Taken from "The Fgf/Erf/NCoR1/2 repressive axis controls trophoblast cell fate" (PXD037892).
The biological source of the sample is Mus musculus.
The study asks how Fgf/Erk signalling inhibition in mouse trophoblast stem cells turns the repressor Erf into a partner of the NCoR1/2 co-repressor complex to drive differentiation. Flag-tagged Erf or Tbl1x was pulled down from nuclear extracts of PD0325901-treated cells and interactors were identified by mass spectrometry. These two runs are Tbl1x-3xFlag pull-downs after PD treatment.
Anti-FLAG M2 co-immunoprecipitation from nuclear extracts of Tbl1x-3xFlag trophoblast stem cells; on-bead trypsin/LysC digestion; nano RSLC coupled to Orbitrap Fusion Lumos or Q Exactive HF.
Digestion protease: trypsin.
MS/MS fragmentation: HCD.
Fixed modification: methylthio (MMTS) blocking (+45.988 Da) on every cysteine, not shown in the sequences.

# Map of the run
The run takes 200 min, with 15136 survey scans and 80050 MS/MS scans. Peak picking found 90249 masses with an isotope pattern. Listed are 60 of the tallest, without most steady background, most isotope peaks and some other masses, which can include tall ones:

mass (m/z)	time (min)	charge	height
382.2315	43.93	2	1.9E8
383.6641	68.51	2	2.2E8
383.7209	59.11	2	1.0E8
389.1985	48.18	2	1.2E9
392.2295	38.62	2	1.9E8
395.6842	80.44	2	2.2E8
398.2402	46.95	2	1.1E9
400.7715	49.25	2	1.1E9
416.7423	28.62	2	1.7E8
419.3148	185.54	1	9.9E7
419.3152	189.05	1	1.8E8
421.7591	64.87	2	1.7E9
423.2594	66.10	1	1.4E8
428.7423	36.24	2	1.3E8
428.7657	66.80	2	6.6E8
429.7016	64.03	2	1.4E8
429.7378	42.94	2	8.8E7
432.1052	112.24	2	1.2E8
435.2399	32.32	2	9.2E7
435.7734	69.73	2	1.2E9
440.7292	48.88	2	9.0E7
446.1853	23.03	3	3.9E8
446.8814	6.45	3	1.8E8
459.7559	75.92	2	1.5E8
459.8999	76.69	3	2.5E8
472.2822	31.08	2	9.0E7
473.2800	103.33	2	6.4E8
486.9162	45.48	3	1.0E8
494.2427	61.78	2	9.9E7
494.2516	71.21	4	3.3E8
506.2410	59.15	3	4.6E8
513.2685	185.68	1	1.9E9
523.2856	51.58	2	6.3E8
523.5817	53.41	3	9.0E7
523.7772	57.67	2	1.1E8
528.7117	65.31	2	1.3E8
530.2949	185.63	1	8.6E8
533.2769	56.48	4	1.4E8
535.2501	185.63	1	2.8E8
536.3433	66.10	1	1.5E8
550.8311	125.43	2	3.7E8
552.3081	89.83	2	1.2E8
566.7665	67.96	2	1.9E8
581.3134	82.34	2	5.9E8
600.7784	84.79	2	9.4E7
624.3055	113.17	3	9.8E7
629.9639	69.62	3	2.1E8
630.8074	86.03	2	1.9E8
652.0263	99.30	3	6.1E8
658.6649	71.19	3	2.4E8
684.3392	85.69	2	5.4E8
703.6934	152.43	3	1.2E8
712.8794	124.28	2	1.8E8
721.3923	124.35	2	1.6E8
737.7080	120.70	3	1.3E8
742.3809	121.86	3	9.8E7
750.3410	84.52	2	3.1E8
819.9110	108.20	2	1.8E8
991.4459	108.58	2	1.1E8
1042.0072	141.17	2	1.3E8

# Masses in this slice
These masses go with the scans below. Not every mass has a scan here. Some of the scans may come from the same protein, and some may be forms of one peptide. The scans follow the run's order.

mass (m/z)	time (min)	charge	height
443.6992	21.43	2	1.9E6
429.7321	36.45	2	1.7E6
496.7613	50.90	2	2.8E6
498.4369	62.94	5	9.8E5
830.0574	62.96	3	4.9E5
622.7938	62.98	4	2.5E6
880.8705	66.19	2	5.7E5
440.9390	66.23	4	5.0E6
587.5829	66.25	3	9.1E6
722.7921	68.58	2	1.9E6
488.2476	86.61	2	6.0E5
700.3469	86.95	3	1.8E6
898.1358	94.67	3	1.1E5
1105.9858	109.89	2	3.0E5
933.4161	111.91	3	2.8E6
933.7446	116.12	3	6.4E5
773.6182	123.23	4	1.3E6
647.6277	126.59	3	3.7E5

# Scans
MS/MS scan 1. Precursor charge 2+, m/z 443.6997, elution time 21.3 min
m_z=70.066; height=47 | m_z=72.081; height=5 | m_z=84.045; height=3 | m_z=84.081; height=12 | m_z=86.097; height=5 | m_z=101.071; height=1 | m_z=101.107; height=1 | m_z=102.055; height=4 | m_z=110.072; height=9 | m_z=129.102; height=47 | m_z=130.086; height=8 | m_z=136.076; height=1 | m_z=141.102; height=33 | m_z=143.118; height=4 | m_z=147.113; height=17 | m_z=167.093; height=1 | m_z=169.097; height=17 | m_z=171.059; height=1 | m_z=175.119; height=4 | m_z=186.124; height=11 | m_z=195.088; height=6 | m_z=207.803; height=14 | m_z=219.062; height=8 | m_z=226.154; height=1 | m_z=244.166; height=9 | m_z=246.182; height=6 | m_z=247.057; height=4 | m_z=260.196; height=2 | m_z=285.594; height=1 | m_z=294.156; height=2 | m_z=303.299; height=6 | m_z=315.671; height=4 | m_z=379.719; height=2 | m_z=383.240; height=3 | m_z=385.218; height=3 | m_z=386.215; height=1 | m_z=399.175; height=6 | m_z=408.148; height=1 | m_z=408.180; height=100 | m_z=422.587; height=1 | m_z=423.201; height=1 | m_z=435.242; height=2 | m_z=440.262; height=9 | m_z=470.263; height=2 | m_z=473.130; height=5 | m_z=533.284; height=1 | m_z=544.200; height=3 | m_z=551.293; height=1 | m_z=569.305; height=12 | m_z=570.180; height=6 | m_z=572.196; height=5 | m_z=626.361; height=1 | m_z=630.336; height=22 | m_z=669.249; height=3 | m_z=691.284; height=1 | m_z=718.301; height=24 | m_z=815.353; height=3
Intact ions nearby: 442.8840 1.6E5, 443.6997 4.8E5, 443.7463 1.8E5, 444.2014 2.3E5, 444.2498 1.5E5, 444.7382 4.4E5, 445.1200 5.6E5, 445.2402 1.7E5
Explained peaks: y1 +K (147.113); y2 +V (246.182); y3 +H (383.240); y4 +G (440.262); y5 +E (569.305); y6 +C (718.301); y7 +P (815.353); y7^2+ (408.180); b2 +AP (169.097); y1-H2O (129.102); y1-NH3 (130.086); y5-H2O (551.293); y7-H2O^2+ (399.175); a2 (141.102); int. GH-CO (167.093); int. GH (195.088); int. PC-CO (219.062); int. PC (247.057); int. GHV (294.156); int. EGHV (423.201); int. CEGH (473.130); int. PCEGH (570.180); int. PCEGHV (669.249); imm(P) (70.066); imm(V) (72.081); imm(E-H2O) (84.045); imm(K-NH3) (84.081); imm(K) (101.107); imm(E) (102.055); imm(H) (110.072)
Call: APCEGHVK, probability 99%

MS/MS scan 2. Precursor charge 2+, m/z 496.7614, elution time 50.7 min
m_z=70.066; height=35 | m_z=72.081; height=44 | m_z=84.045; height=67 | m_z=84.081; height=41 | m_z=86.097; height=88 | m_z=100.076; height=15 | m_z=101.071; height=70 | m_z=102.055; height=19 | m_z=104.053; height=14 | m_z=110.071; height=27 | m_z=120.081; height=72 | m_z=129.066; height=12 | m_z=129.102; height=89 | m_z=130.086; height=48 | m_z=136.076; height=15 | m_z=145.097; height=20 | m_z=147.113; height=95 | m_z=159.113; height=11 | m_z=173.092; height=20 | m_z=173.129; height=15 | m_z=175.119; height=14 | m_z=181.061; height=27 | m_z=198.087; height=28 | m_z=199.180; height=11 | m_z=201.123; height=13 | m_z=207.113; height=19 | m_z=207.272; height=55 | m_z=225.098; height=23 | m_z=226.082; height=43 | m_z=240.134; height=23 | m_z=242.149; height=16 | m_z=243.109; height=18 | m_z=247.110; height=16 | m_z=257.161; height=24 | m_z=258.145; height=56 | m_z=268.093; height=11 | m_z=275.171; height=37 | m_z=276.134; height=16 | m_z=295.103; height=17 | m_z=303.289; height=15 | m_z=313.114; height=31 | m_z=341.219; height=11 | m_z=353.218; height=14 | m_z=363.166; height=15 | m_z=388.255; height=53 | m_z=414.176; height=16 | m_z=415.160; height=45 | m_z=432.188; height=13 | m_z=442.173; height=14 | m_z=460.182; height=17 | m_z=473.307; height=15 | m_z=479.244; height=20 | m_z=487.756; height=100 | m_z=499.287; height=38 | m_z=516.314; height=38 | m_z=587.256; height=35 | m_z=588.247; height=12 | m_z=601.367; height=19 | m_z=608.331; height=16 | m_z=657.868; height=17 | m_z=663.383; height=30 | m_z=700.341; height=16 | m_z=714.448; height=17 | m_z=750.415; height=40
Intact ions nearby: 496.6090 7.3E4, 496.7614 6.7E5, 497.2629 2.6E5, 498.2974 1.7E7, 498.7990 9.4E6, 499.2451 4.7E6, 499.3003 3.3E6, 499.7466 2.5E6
Explained peaks: y1 +K (147.113); y2 +Q (275.171); y3 +L (388.255); y4 +Q (516.314); y5 +F (663.383); y6 +S (750.415); b2 +QN (243.109); y1-H2O (129.102); y1-NH3 (130.086); y2-H2O (257.161); y2-NH3 (258.145); y4-NH3 (499.287); b2-H2O (225.098); b2-NH3 (226.082); b3-NH3 (313.114); b4-NH3 (460.182); b5-H2O (587.256); b5-NH3 (588.247); b6-H2O (700.341); a1 (101.071); p-H2O^2+ (487.756); int. QL (242.149); int. FQ (276.134); int. SFQ (363.166); imm(Q-NH3) (84.045); imm(K-NH3) (84.081); imm(L/I) (86.097); imm(F) (120.081)
Call: QNSFQLQK, probability 99%

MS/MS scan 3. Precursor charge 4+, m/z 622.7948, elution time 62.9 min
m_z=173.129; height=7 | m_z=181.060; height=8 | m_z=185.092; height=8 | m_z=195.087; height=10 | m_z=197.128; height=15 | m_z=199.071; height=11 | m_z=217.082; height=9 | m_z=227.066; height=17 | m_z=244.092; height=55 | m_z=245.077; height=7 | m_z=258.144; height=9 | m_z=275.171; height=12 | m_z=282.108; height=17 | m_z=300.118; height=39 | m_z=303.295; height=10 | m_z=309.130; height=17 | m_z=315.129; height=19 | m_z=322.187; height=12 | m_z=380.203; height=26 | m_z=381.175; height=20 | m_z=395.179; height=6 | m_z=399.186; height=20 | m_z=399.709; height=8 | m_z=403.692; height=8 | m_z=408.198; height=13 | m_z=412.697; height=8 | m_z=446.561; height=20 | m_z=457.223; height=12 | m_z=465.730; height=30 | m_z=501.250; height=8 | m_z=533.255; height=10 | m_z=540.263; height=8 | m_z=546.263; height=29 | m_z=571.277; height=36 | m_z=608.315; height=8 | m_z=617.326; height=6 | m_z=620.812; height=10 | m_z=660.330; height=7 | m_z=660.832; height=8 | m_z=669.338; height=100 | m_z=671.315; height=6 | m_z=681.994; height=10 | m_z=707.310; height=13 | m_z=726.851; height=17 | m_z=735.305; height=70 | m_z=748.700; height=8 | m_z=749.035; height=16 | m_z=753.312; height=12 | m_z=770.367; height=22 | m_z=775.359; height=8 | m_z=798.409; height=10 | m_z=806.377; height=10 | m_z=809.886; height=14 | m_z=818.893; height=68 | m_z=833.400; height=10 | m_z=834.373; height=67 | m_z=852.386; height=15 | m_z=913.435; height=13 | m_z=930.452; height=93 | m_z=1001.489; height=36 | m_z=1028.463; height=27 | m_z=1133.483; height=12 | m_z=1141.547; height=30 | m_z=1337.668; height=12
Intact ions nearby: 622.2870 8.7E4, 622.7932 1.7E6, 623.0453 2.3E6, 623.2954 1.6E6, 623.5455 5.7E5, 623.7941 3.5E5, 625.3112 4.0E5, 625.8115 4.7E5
Explained peaks: y2 +QK (275.171); y4 +EE (533.255); y6 +KH (798.409); y6^2+ (399.709); y7 +D (913.435); y7^2+ (457.223); y8 +D (1028.463); y9 +L (1141.547); y9^2+ (571.277); y10^2+ +V (620.812); y11 +P (1337.668); y11^2+ (669.338); y11^3+ (446.561); y12^2+ +D (726.851); y13^2+ +S (770.367); y14^2+ +P (818.893); y14^3+ (546.263); y18^3+ (681.994); y20^3+ +SI (748.700); b2 +ED (245.077); b7 (753.312); b8 +V (852.386); y2-NH3 (258.144); y11-H2O^2+ (660.330); y14-H2O^2+ (809.886); b2-H2O (227.066); b7-H2O (735.305); b8-H2O (834.373); b11-H2O (1133.483); a2 (217.082); int. PS (185.092); int. GH (195.087); int. VP (197.128); int. PSD-H2O (282.108); int. PSD (300.118); int. GHN (309.130); int. VPSD (399.186); int. GHNV (408.198); int. PVLDD (540.263); y11-H2O^2+ isotope (660.832); y20^3+ isotope (749.035)
Call: EDSIGHNVPSDPVLDDKHEEQK, probability 99%

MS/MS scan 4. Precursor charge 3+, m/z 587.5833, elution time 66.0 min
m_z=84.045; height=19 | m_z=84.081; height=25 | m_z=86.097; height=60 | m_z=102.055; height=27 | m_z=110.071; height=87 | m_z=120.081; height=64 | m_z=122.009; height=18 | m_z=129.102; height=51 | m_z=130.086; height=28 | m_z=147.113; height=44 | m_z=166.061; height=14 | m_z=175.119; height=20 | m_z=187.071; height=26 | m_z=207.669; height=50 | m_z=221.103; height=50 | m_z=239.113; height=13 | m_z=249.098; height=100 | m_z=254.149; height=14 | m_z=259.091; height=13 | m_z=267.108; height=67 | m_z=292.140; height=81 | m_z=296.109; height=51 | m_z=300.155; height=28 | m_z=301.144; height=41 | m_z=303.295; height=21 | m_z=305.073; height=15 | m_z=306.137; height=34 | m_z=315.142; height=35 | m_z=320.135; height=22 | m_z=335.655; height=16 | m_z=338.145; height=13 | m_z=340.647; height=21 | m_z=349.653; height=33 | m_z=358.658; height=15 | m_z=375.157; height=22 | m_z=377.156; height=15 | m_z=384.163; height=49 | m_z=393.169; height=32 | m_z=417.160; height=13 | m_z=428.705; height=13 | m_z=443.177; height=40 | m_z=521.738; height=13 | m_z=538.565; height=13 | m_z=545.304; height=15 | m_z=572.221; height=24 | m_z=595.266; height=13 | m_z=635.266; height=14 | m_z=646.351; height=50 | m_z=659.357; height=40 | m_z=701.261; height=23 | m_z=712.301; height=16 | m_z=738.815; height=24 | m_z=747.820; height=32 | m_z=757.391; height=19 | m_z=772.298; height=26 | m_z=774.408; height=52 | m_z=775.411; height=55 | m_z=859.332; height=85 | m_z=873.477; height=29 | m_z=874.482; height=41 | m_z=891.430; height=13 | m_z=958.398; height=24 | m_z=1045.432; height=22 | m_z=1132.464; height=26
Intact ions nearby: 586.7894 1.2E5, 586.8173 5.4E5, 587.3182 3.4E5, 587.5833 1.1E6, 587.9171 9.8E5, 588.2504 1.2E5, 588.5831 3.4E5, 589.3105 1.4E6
Explained peaks: y1 +K (147.113); y2 +C (296.109); y3 +F (443.177); y4 +E (572.221); y5 +E (701.261); y6 +A (772.298); y7 +S (859.332); y8 +V (958.398); y9 +S (1045.432); y10 +S (1132.464); y11^2+ +H (635.266); y13^2+ +GP (712.301); y14^2+ +A (747.820); b2 +EH (267.108); b3 +A (338.145); b6^2+ +GPH (315.142); b7^2+ +S (358.658); b12^2+ (595.266); y1-H2O (129.102); y1-NH3 (130.086); y14-H2O^2+ (738.815); b2-H2O (249.098); b3-H2O (320.135); b4-H2O (377.156); b6-H2O^2+ (306.137); b7-H2O^2+ (349.653); b8-H2O^2+ (393.169); b11-H2O^2+ (521.738); a1 (102.055); a2 (239.113); int. EE (259.091); int. GPH (292.140); int. SAEE (417.160); imm(E-H2O) (84.045); imm(K-NH3) (84.081); imm(H) (110.071); imm(F) (120.081)
Call: EHAGPHSSVSAEEFCK, probability 99%
Likely co-fragmented peptide: EGIVQTEQIR (2+), giving y1 (175.119); b2 (187.071); b3 (300.155); y4 (545.304); y5 (646.351); y6 (774.408); y7 (873.477)

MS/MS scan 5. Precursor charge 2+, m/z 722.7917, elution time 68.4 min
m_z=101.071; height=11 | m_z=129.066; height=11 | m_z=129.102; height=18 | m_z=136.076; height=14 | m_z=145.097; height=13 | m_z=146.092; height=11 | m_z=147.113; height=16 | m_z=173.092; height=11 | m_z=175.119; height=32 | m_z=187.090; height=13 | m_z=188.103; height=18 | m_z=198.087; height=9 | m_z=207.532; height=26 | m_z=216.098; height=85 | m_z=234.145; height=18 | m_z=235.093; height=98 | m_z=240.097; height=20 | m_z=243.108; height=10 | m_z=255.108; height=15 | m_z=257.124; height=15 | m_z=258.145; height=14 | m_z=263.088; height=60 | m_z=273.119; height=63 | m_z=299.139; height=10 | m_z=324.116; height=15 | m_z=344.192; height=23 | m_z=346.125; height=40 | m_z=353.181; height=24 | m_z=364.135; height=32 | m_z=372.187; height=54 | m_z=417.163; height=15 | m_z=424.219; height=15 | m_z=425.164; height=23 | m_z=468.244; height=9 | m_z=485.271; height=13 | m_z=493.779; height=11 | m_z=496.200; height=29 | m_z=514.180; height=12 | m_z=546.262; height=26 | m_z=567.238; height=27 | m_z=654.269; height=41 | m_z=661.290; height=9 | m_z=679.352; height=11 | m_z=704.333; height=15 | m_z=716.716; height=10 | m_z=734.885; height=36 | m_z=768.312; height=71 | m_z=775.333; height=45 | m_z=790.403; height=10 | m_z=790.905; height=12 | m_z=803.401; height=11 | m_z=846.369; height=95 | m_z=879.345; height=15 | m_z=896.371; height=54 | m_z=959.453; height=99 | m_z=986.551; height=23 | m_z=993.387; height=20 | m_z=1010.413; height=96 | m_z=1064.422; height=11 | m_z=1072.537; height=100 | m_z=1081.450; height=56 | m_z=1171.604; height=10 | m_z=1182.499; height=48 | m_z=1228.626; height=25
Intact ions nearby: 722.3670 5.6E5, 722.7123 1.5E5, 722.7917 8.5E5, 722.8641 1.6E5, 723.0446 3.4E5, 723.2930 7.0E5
Explained peaks: y1 +R (175.119); y2 +C (324.116); y3 +T (425.164); y4 +A (496.200); y5 +A (567.238); y6 +S (654.269); y7 +N (768.312); y8 +Q (896.371); y9 +N (1010.413); y10 +A (1081.450); y11 +T (1182.499); b2 +CL (263.088); b3 +T (364.135); y8-NH3 (879.345); y9-NH3 (993.387); y10-NH3 (1064.422); b3-H2O (346.125); b4-H2O (417.163); a2 (235.093); int. TA-CO (145.097); int. TA (173.092); int. NQ (243.108); int. NSA-H2O (255.108); int. NSA (273.119); imm(Q) (101.071)
Call: CLTANQNSAATCR, probability 99%

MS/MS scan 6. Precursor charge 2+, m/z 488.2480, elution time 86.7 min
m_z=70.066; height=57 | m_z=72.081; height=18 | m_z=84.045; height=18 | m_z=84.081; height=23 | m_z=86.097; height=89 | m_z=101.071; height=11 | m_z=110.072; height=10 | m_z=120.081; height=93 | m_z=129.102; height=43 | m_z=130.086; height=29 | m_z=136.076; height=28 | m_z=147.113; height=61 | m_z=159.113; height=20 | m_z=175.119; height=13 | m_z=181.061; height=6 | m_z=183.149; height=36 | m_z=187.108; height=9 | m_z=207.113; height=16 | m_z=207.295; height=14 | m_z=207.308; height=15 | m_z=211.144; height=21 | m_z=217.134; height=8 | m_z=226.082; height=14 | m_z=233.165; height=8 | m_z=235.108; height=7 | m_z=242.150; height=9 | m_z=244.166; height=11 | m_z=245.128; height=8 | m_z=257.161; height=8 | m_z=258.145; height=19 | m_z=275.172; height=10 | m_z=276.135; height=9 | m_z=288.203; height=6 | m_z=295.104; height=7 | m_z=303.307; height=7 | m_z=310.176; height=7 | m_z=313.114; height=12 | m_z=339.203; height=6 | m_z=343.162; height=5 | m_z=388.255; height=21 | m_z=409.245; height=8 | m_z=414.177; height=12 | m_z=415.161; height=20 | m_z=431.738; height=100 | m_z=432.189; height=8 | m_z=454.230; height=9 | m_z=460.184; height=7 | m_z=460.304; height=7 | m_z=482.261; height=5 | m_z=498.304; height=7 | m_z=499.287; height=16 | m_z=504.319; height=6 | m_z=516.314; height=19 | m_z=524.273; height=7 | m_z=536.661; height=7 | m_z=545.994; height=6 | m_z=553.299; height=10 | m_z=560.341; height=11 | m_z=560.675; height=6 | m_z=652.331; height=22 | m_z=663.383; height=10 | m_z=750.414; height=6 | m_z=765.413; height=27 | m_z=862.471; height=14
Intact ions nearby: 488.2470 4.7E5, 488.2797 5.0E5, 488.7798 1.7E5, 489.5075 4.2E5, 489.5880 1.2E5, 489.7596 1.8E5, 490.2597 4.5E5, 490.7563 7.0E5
Compared with scan 2, the neutral mass is about 17.03 Da lighter. Shared peaks include that scan's y1, y2, y3, y4, y5 and y6. Shifted by that mass: that scan's b2 to 226.082.
Explained peaks: y1 +K (147.113); y2 +Q (275.172); y3 +L (388.255); y4 +Q (516.314); y5 +F (663.383); y6 +S (750.414); b2 +[-17.0265]-QN (226.082); b3 +S (313.114); b4 +F (460.184); y1-H2O (129.102); y1-NH3 (130.086); y2-H2O (257.161); y2-NH3 (258.145); y4-H2O (498.304); y4-NH3 (499.287); b3-H2O (295.104); a1 (84.045); a4 (432.189); imm(K-NH3) (84.081); imm(L/I) (86.097); imm(Q) (101.071); imm(F) (120.081)
Call: [-17.0265]-QNSFQLQK, probability 99%

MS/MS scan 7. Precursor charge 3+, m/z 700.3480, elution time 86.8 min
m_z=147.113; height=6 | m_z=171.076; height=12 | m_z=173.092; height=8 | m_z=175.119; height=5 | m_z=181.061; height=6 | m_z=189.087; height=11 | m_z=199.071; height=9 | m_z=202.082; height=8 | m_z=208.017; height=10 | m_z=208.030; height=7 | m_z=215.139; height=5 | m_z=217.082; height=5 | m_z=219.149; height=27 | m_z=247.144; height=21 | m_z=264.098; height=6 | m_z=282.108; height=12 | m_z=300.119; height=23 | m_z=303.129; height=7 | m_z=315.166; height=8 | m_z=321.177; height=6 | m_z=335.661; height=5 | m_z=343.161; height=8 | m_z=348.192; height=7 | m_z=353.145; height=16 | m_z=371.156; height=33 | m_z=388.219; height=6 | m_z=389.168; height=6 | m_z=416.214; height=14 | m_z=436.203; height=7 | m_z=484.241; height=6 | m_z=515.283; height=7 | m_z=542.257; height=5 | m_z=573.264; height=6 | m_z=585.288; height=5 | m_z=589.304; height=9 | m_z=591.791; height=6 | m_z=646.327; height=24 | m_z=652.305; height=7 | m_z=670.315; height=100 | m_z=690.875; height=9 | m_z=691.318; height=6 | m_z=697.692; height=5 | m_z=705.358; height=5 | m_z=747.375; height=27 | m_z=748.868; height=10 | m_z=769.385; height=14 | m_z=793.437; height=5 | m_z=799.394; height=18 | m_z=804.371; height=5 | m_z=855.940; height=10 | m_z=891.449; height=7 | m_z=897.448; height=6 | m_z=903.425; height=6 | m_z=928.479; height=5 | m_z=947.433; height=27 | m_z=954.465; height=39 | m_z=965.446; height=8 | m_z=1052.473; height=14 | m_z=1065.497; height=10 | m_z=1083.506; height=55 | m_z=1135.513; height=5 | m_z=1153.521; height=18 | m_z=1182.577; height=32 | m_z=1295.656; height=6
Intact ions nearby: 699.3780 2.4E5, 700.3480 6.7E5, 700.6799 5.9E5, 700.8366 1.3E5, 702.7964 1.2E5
Explained peaks: y1 +K (147.113); y3 +SS (321.177); y4 +D (436.203); y5 +H (573.264); y6 +P (670.315); y6^2+ (335.661); y7 +V (769.385); y8 +Q (897.448); y9 +G (954.465); y10 +E (1083.506); y10^2+ (542.257); y11 +V (1182.577); y11^2+ (591.791); y12 +L (1295.656); y13^2+ +N (705.358); y14^2+ +S (748.868); y15^2+ +T (799.394); y16^2+ +L (855.940); y17^2+ +A (891.449); b2 +ES (217.082); b4 +TA (389.168); b8 (804.371); y6-H2O (652.305); y10-H2O (1065.497); b2-H2O (199.071); b3-H2O (300.119); b4-H2O (371.156); b5-H2O (484.241); b6-H2O (585.288); a2 (189.087); int. TA (173.092); int. SN (202.082); int. LT (215.139); int. TSN (303.129); int. SNL (315.166); int. LTSN (416.214)
Call: ESTALTSNLVEGQVPHDSSK, probability 99%

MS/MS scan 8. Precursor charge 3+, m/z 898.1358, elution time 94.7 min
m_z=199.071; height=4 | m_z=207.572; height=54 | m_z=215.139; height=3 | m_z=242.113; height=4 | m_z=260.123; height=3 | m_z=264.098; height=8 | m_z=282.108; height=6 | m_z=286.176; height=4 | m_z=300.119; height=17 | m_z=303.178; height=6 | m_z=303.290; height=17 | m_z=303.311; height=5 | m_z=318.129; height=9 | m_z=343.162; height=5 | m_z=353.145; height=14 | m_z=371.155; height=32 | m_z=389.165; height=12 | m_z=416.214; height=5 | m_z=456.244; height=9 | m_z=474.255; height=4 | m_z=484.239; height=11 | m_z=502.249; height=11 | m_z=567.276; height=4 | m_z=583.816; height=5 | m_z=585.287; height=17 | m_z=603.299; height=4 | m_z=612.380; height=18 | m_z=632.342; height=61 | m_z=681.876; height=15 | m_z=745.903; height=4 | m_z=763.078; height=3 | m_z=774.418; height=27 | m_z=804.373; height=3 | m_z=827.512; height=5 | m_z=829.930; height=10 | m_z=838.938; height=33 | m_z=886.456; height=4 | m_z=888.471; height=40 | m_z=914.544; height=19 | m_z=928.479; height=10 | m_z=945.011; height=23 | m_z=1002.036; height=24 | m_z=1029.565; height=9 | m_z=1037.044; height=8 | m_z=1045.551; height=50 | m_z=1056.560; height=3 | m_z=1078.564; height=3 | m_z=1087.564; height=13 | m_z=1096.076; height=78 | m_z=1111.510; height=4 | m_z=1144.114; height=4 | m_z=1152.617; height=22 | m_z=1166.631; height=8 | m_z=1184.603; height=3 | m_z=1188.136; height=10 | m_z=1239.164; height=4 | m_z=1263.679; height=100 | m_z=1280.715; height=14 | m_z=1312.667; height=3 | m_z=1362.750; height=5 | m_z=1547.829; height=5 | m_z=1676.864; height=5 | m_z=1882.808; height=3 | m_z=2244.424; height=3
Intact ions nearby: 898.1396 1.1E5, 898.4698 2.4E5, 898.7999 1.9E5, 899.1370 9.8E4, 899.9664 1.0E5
Relative to scan 7, this peptide measures about 593.36 Da heavier. Shared peaks include that scan's b4 and b8. Shifted by that mass, divided by the ion's charge: scan 7's y3 to 914.544 (y9 here), y4 to 1029.565 (y10 here), y5 to 1166.631 (y11 here), y6 to 1263.679 (y12 here), y6^2+ to 632.342 (y12^2+ here).
Explained peaks: y3 +AGR (303.178); y6 +PLV (612.380); y8 +SK (827.512); y9 +S (914.544); y10 +D (1029.565); y11 +H (1166.631); y11^2+ (583.816); y12 +P (1263.679); y12^2+ (632.342); y13 +V (1362.750); y13^2+ (681.876); y14^2+ +Q (745.903); y15 +G (1547.829); y15^2+ (774.418); y16 +E (1676.864); y16^2+ (838.938); y17^2+ +V (888.471); y18^2+ +L (945.011); y19^2+ +N (1002.036); y20^2+ +S (1045.551); y21^2+ +T (1096.076); y22^2+ +L (1152.617); y23^2+ +A (1188.136); b3 +EST (318.129); b4 +A (389.165); b5 +L (502.249); b6 +T (603.299); b8 +SN (804.373); y16-H2O^2+ (829.930); y20-NH3^2+ (1037.044); y21-NH3^2+ (1087.564); y22-NH3^2+ (1144.114); b2-H2O (199.071); b3-H2O (300.119); b4-H2O (371.155); b5-H2O (484.239); b6-H2O (585.287); a5 (474.255); int. LT (215.139); int. STA-H2O (242.113); int. STA (260.123); int. TAL (286.176); int. LTSN (416.214); int. NLVE (456.244)
Call: ESTALTSNLVEGQVPHDSSKPLVAGR, probability 99%

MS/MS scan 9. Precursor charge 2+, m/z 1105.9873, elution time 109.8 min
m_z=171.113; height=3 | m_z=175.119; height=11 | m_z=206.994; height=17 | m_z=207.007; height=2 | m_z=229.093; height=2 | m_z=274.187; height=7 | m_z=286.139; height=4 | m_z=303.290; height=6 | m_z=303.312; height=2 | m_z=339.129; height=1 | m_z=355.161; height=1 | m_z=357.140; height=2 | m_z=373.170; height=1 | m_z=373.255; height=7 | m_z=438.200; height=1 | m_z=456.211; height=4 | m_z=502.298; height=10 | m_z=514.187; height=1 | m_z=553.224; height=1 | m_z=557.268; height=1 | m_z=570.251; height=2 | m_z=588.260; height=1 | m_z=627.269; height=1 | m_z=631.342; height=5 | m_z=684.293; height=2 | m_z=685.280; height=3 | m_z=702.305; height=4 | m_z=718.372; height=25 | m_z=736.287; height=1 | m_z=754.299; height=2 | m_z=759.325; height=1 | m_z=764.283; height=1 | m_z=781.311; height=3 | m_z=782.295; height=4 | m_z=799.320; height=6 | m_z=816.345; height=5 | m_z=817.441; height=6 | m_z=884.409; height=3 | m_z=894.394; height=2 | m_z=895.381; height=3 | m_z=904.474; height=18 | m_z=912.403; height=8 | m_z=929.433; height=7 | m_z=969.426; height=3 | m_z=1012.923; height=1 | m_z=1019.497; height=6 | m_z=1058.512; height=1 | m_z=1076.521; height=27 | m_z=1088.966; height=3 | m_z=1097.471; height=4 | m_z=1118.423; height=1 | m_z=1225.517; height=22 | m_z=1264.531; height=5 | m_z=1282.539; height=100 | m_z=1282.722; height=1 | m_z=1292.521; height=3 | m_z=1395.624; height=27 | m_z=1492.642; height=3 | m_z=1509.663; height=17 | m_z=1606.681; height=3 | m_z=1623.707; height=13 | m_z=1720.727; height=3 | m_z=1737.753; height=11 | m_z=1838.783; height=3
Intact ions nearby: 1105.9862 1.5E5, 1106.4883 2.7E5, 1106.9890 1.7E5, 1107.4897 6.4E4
Explained peaks: y1 +R (175.119); y2 +V (274.187); y3 +V (373.255); y4 +E (502.298); y5 +E (631.342); y6 +S (718.372); y7 +V (817.441); y8 +S (904.474); y9 +D (1019.497); y10 +G (1076.521); y11 +C (1225.517); y12 +G (1282.539); y13 +L (1395.624); y14 +N (1509.663); y15 +N (1623.707); y16 +N (1737.753); y17 +T (1838.783); b2 +VA (171.113); b3 +D (286.139); b4 +S (373.170); b6 +TN (588.260); b7 +N (702.305); b8 +N (816.345); b9 +L (929.433); y10-H2O (1058.512); y12-H2O (1264.531); y14-NH3 (1492.642); y15-NH3 (1606.681); y16-NH3 (1720.727); b4-H2O (355.161); b5-H2O (456.211); b6-H2O (570.251); b7-H2O (684.293); b7-NH3 (685.280); b8-NH3 (799.320); b9-NH3 (912.403); b10-NH3 (969.426); b11-NH3 (1118.423); p-NH3^2+ (1097.471); int. NN (229.093)
Call: VADSTNNNLGCGDSVSEEVVR, probability 99%

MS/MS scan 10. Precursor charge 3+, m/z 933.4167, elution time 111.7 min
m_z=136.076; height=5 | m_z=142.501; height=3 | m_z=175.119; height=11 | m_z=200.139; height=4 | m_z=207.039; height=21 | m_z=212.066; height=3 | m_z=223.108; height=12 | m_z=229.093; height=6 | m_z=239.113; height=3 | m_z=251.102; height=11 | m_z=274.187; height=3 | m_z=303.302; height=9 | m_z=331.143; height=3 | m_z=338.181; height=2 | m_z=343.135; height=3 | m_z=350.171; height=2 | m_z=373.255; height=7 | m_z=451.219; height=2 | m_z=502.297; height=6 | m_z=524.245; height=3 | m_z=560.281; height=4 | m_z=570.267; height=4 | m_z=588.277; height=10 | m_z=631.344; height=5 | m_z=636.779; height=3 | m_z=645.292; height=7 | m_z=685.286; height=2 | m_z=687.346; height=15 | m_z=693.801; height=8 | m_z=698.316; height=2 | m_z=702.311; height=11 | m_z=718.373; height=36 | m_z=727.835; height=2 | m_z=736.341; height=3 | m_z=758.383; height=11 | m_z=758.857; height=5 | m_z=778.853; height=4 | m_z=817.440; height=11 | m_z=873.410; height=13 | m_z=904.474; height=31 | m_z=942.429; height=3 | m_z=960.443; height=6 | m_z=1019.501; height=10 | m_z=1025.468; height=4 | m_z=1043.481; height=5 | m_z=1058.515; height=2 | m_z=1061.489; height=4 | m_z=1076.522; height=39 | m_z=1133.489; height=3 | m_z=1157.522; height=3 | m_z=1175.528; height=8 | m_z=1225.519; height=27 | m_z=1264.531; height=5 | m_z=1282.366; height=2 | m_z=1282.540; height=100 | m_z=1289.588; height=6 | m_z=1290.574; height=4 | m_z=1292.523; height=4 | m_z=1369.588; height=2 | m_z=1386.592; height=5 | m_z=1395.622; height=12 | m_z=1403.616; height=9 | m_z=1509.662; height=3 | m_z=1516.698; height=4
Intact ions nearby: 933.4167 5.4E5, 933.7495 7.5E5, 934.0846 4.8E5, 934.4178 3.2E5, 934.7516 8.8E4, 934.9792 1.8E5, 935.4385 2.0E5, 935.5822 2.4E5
Against scan 9, this peptide measures about 587.27 Da heavier. The peaks in common include scan 9's y7, y8, y9, y10, y11, y12, y13 and y14. Moved by the same mass: scan 9's b2 to 758.383 (b7 here), b3 to 873.410 (b8 here), b4 to 960.443 (b9 here), b6 to 1175.528 (b11 here), b8 to 1403.616 (b13 here).
Explained peaks: y1 +R (175.119); y2 +V (274.187); y3 +V (373.255); y4 +E (502.297); y5 +E (631.344); y6 +S (718.373); y7 +V (817.440); y8 +S (904.474); y9 +D (1019.501); y10 +G (1076.522); y11 +C (1225.519); y12 +G (1282.540); y13 +L (1395.622); y13^2+ (698.316); y14 +N (1509.662); b2 +SY (251.102); b3 +V (350.171); b4 +T (451.219); b5 +H (588.277); b6 +V (687.346); b7 +A (758.383); b8 +D (873.410); b9 +S (960.443); b10 +T (1061.489); b11 +N (1175.528); b12^2+ +N (645.292); b13 +N (1403.616); b13^2+ (702.311); b14 +L (1516.698); b14^2+ (758.857); y10-H2O (1058.515); y12-H2O (1264.531); b5-H2O (570.267); b9-H2O (942.429); b10-H2O (1043.481); b11-H2O (1157.522); b12-NH3^2+ (636.779); b13-NH3 (1386.592); b13-NH3^2+ (693.801); b15-NH3^2+ (778.853); a2 (223.108); a5 (560.281); int. NN (229.093); int. TH (239.113); int. VTH (338.181); int. NNN (343.135); imm(Y) (136.076)
Call: SYVTHVADSTNNNLGCGDSVSEEVVR, probability 99%

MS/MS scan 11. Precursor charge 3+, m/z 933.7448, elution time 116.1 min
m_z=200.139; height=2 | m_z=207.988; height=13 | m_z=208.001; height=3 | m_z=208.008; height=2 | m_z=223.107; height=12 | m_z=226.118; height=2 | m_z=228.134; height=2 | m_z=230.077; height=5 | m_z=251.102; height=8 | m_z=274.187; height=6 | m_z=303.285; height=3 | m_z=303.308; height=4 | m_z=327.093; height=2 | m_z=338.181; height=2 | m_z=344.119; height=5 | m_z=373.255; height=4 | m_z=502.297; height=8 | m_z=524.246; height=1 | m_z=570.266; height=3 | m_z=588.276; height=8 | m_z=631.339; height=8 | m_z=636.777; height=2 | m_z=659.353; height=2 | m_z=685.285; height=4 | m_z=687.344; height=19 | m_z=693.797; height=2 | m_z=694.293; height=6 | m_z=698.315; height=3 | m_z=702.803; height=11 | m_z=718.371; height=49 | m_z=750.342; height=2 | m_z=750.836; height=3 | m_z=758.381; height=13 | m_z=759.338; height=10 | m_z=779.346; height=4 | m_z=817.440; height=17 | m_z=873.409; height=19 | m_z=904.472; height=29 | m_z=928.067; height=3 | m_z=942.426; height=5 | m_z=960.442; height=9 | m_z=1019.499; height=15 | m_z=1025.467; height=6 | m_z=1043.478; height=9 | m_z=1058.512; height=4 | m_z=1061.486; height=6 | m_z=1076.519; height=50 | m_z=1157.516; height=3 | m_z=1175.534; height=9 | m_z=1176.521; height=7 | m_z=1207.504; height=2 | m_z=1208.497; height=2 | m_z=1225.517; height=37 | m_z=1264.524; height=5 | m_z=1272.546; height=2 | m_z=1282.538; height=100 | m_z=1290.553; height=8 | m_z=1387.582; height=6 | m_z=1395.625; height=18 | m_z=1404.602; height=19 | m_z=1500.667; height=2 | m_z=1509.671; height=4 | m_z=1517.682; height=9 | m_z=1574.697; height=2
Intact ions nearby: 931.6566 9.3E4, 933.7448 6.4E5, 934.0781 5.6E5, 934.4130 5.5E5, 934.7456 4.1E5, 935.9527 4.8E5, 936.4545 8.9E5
Relative to scan 10, the neutral mass is about 0.98 Da heavier. The peaks in common include that scan's y8, y9, y10, y11, y12, y13, y13^2+ and y14. Moved by the same mass, divided by the ion's charge: scan 10's b13 to 1404.602, b13^2+ to 702.803, b14 to 1517.682, b14^2+ to 759.338.
Explained peaks: y2 +VR (274.187); y3 +V (373.255); y4 +E (502.297); y5 +E (631.339); y6 +S (718.371); y7 +V (817.440); y8 +S (904.472); y9 +D (1019.499); y10 +G (1076.519); y11 +C (1225.517); y12 +G (1282.538); y13 +L (1395.625); y13^2+ (698.315); y14 +N (1509.671); b2 +SY (251.102); b5 +VTH (588.276); b6 +V (687.344); b7 +A (758.381); b8 +D (873.409); b9 +S (960.442); b10 +T (1061.486); b11 +N (1175.534); b12 +N[+0.9840] (1290.553); b13 +N (1404.602); b13^2+ (702.803); b14 +L (1517.682); b14^2+ (759.338); b15 +G (1574.697); y10-H2O (1058.512); y11-H2O (1207.504); y11-NH3 (1208.497); y12-H2O (1264.524); b5-H2O (570.266); b9-H2O (942.426); b10-H2O (1043.478); b11-H2O (1157.516); b12-H2O (1272.546); b12-H2O^2+ (636.777); b13-NH3 (1387.582); b13-H2O^2+ (693.797); b13-NH3^2+ (694.293); b14-NH3 (1500.667); b14-H2O^2+ (750.342); b14-NH3^2+ (750.836); b15-NH3^2+ (779.346); a2 (223.107); a6 (659.353); p-NH3^3+ (928.067); int. NL-CO (200.139); int. NL (228.134); int. NN[+0.9840] (230.077); int. VTH (338.181); int. NN[+0.9840]N (344.119)
Call: SYVTHVADSTNN[+0.9840]NLGCGDSVSEEVVR, probability 75%; else SYVTHVADSTN[+0.9840]NNLGCGDSVSEEVVR, probability 20%
The fragments leave the site open.

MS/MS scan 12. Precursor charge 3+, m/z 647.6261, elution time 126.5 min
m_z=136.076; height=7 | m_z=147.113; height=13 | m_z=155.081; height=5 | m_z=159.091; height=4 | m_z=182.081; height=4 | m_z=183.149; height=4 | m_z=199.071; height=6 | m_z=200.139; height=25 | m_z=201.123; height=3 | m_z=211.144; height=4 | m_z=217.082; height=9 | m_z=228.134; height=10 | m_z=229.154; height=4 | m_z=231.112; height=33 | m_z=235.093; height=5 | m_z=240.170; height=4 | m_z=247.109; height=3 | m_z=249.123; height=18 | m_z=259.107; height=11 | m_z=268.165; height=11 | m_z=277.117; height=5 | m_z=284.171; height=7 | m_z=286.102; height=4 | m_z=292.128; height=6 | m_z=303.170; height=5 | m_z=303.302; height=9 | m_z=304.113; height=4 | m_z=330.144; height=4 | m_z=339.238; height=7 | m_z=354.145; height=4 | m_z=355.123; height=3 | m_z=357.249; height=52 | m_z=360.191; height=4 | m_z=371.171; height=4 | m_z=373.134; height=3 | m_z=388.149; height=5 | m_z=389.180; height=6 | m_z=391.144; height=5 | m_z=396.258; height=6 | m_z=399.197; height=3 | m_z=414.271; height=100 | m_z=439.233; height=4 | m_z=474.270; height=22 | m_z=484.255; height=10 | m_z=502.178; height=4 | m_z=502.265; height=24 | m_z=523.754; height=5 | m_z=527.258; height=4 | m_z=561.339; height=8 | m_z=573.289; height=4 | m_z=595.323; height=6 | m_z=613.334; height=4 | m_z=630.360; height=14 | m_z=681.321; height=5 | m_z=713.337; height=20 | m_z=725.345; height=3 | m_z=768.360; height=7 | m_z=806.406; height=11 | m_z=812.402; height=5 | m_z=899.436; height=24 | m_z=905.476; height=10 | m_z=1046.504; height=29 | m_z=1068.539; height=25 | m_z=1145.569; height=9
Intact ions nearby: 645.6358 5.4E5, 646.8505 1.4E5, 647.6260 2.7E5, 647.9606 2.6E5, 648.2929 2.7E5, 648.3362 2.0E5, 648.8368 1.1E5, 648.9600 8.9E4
Explained peaks: y1 +K (147.113); y2 +H (284.171); y3 +D (399.197); y4 +Q (527.258); y5 +W (713.337); y6 +V (812.402); y7 +S (899.436); y8 +F (1046.504); y8^2+ (523.754); y9 +V (1145.569); y9^2+ (573.289); y11^2+ +SE (681.321); y13^2+ +SS (768.360); b2 +EF (277.117); b2-H2O (259.107); b3-H2O (388.149); a2 (249.123); int. ESS-H2O (286.102); int. ESS (304.113); int. ESSS (391.144); imm(W) (159.091)
Call: EFESSSEVFSVWQDHK, probability 99%

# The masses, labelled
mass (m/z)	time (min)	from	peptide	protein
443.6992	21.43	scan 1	APCEGHVK	Setx
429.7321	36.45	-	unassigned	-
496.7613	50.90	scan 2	QNSFQLQK	Setx
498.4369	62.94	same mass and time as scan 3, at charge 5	EDSIGHNVPSDPVLDDKHEEQK	Setx
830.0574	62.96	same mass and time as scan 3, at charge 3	EDSIGHNVPSDPVLDDKHEEQK	Setx
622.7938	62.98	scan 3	EDSIGHNVPSDPVLDDKHEEQK	Setx
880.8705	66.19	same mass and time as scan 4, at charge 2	EHAGPHSSVSAEEFCK	Setx
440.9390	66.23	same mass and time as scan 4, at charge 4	EHAGPHSSVSAEEFCK	Setx
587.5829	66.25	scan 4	EHAGPHSSVSAEEFCK	Setx
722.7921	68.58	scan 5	CLTANQNSAATCR	Setx
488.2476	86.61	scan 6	[-17.0265]-QNSFQLQK	Setx
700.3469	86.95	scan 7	ESTALTSNLVEGQVPHDSSK	Setx
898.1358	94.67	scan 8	ESTALTSNLVEGQVPHDSSKPLVAGR	Setx
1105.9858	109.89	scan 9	VADSTNNNLGCGDSVSEEVVR	Setx
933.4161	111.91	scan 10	SYVTHVADSTNNNLGCGDSVSEEVVR	Setx
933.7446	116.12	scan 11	SYVTHVADSTNN[+0.9840]NLGCGDSVSEEVVR (site uncertain)	Setx
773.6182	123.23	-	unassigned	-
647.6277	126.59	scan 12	EFESSSEVFSVWQDHK	Setx

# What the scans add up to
- Scans 1, 2, 3, 4, 5, 6, 7, 8, 9, 10, 11 and 12: 10 peptides of Probable helicase senataxin (Setx, A2AKX3). These scans cover residues 830-851, 902-909, 921-946, 971-978, 983-995, 1069-1084, 1097-1122 and 1130-1145 of its 2646 residues.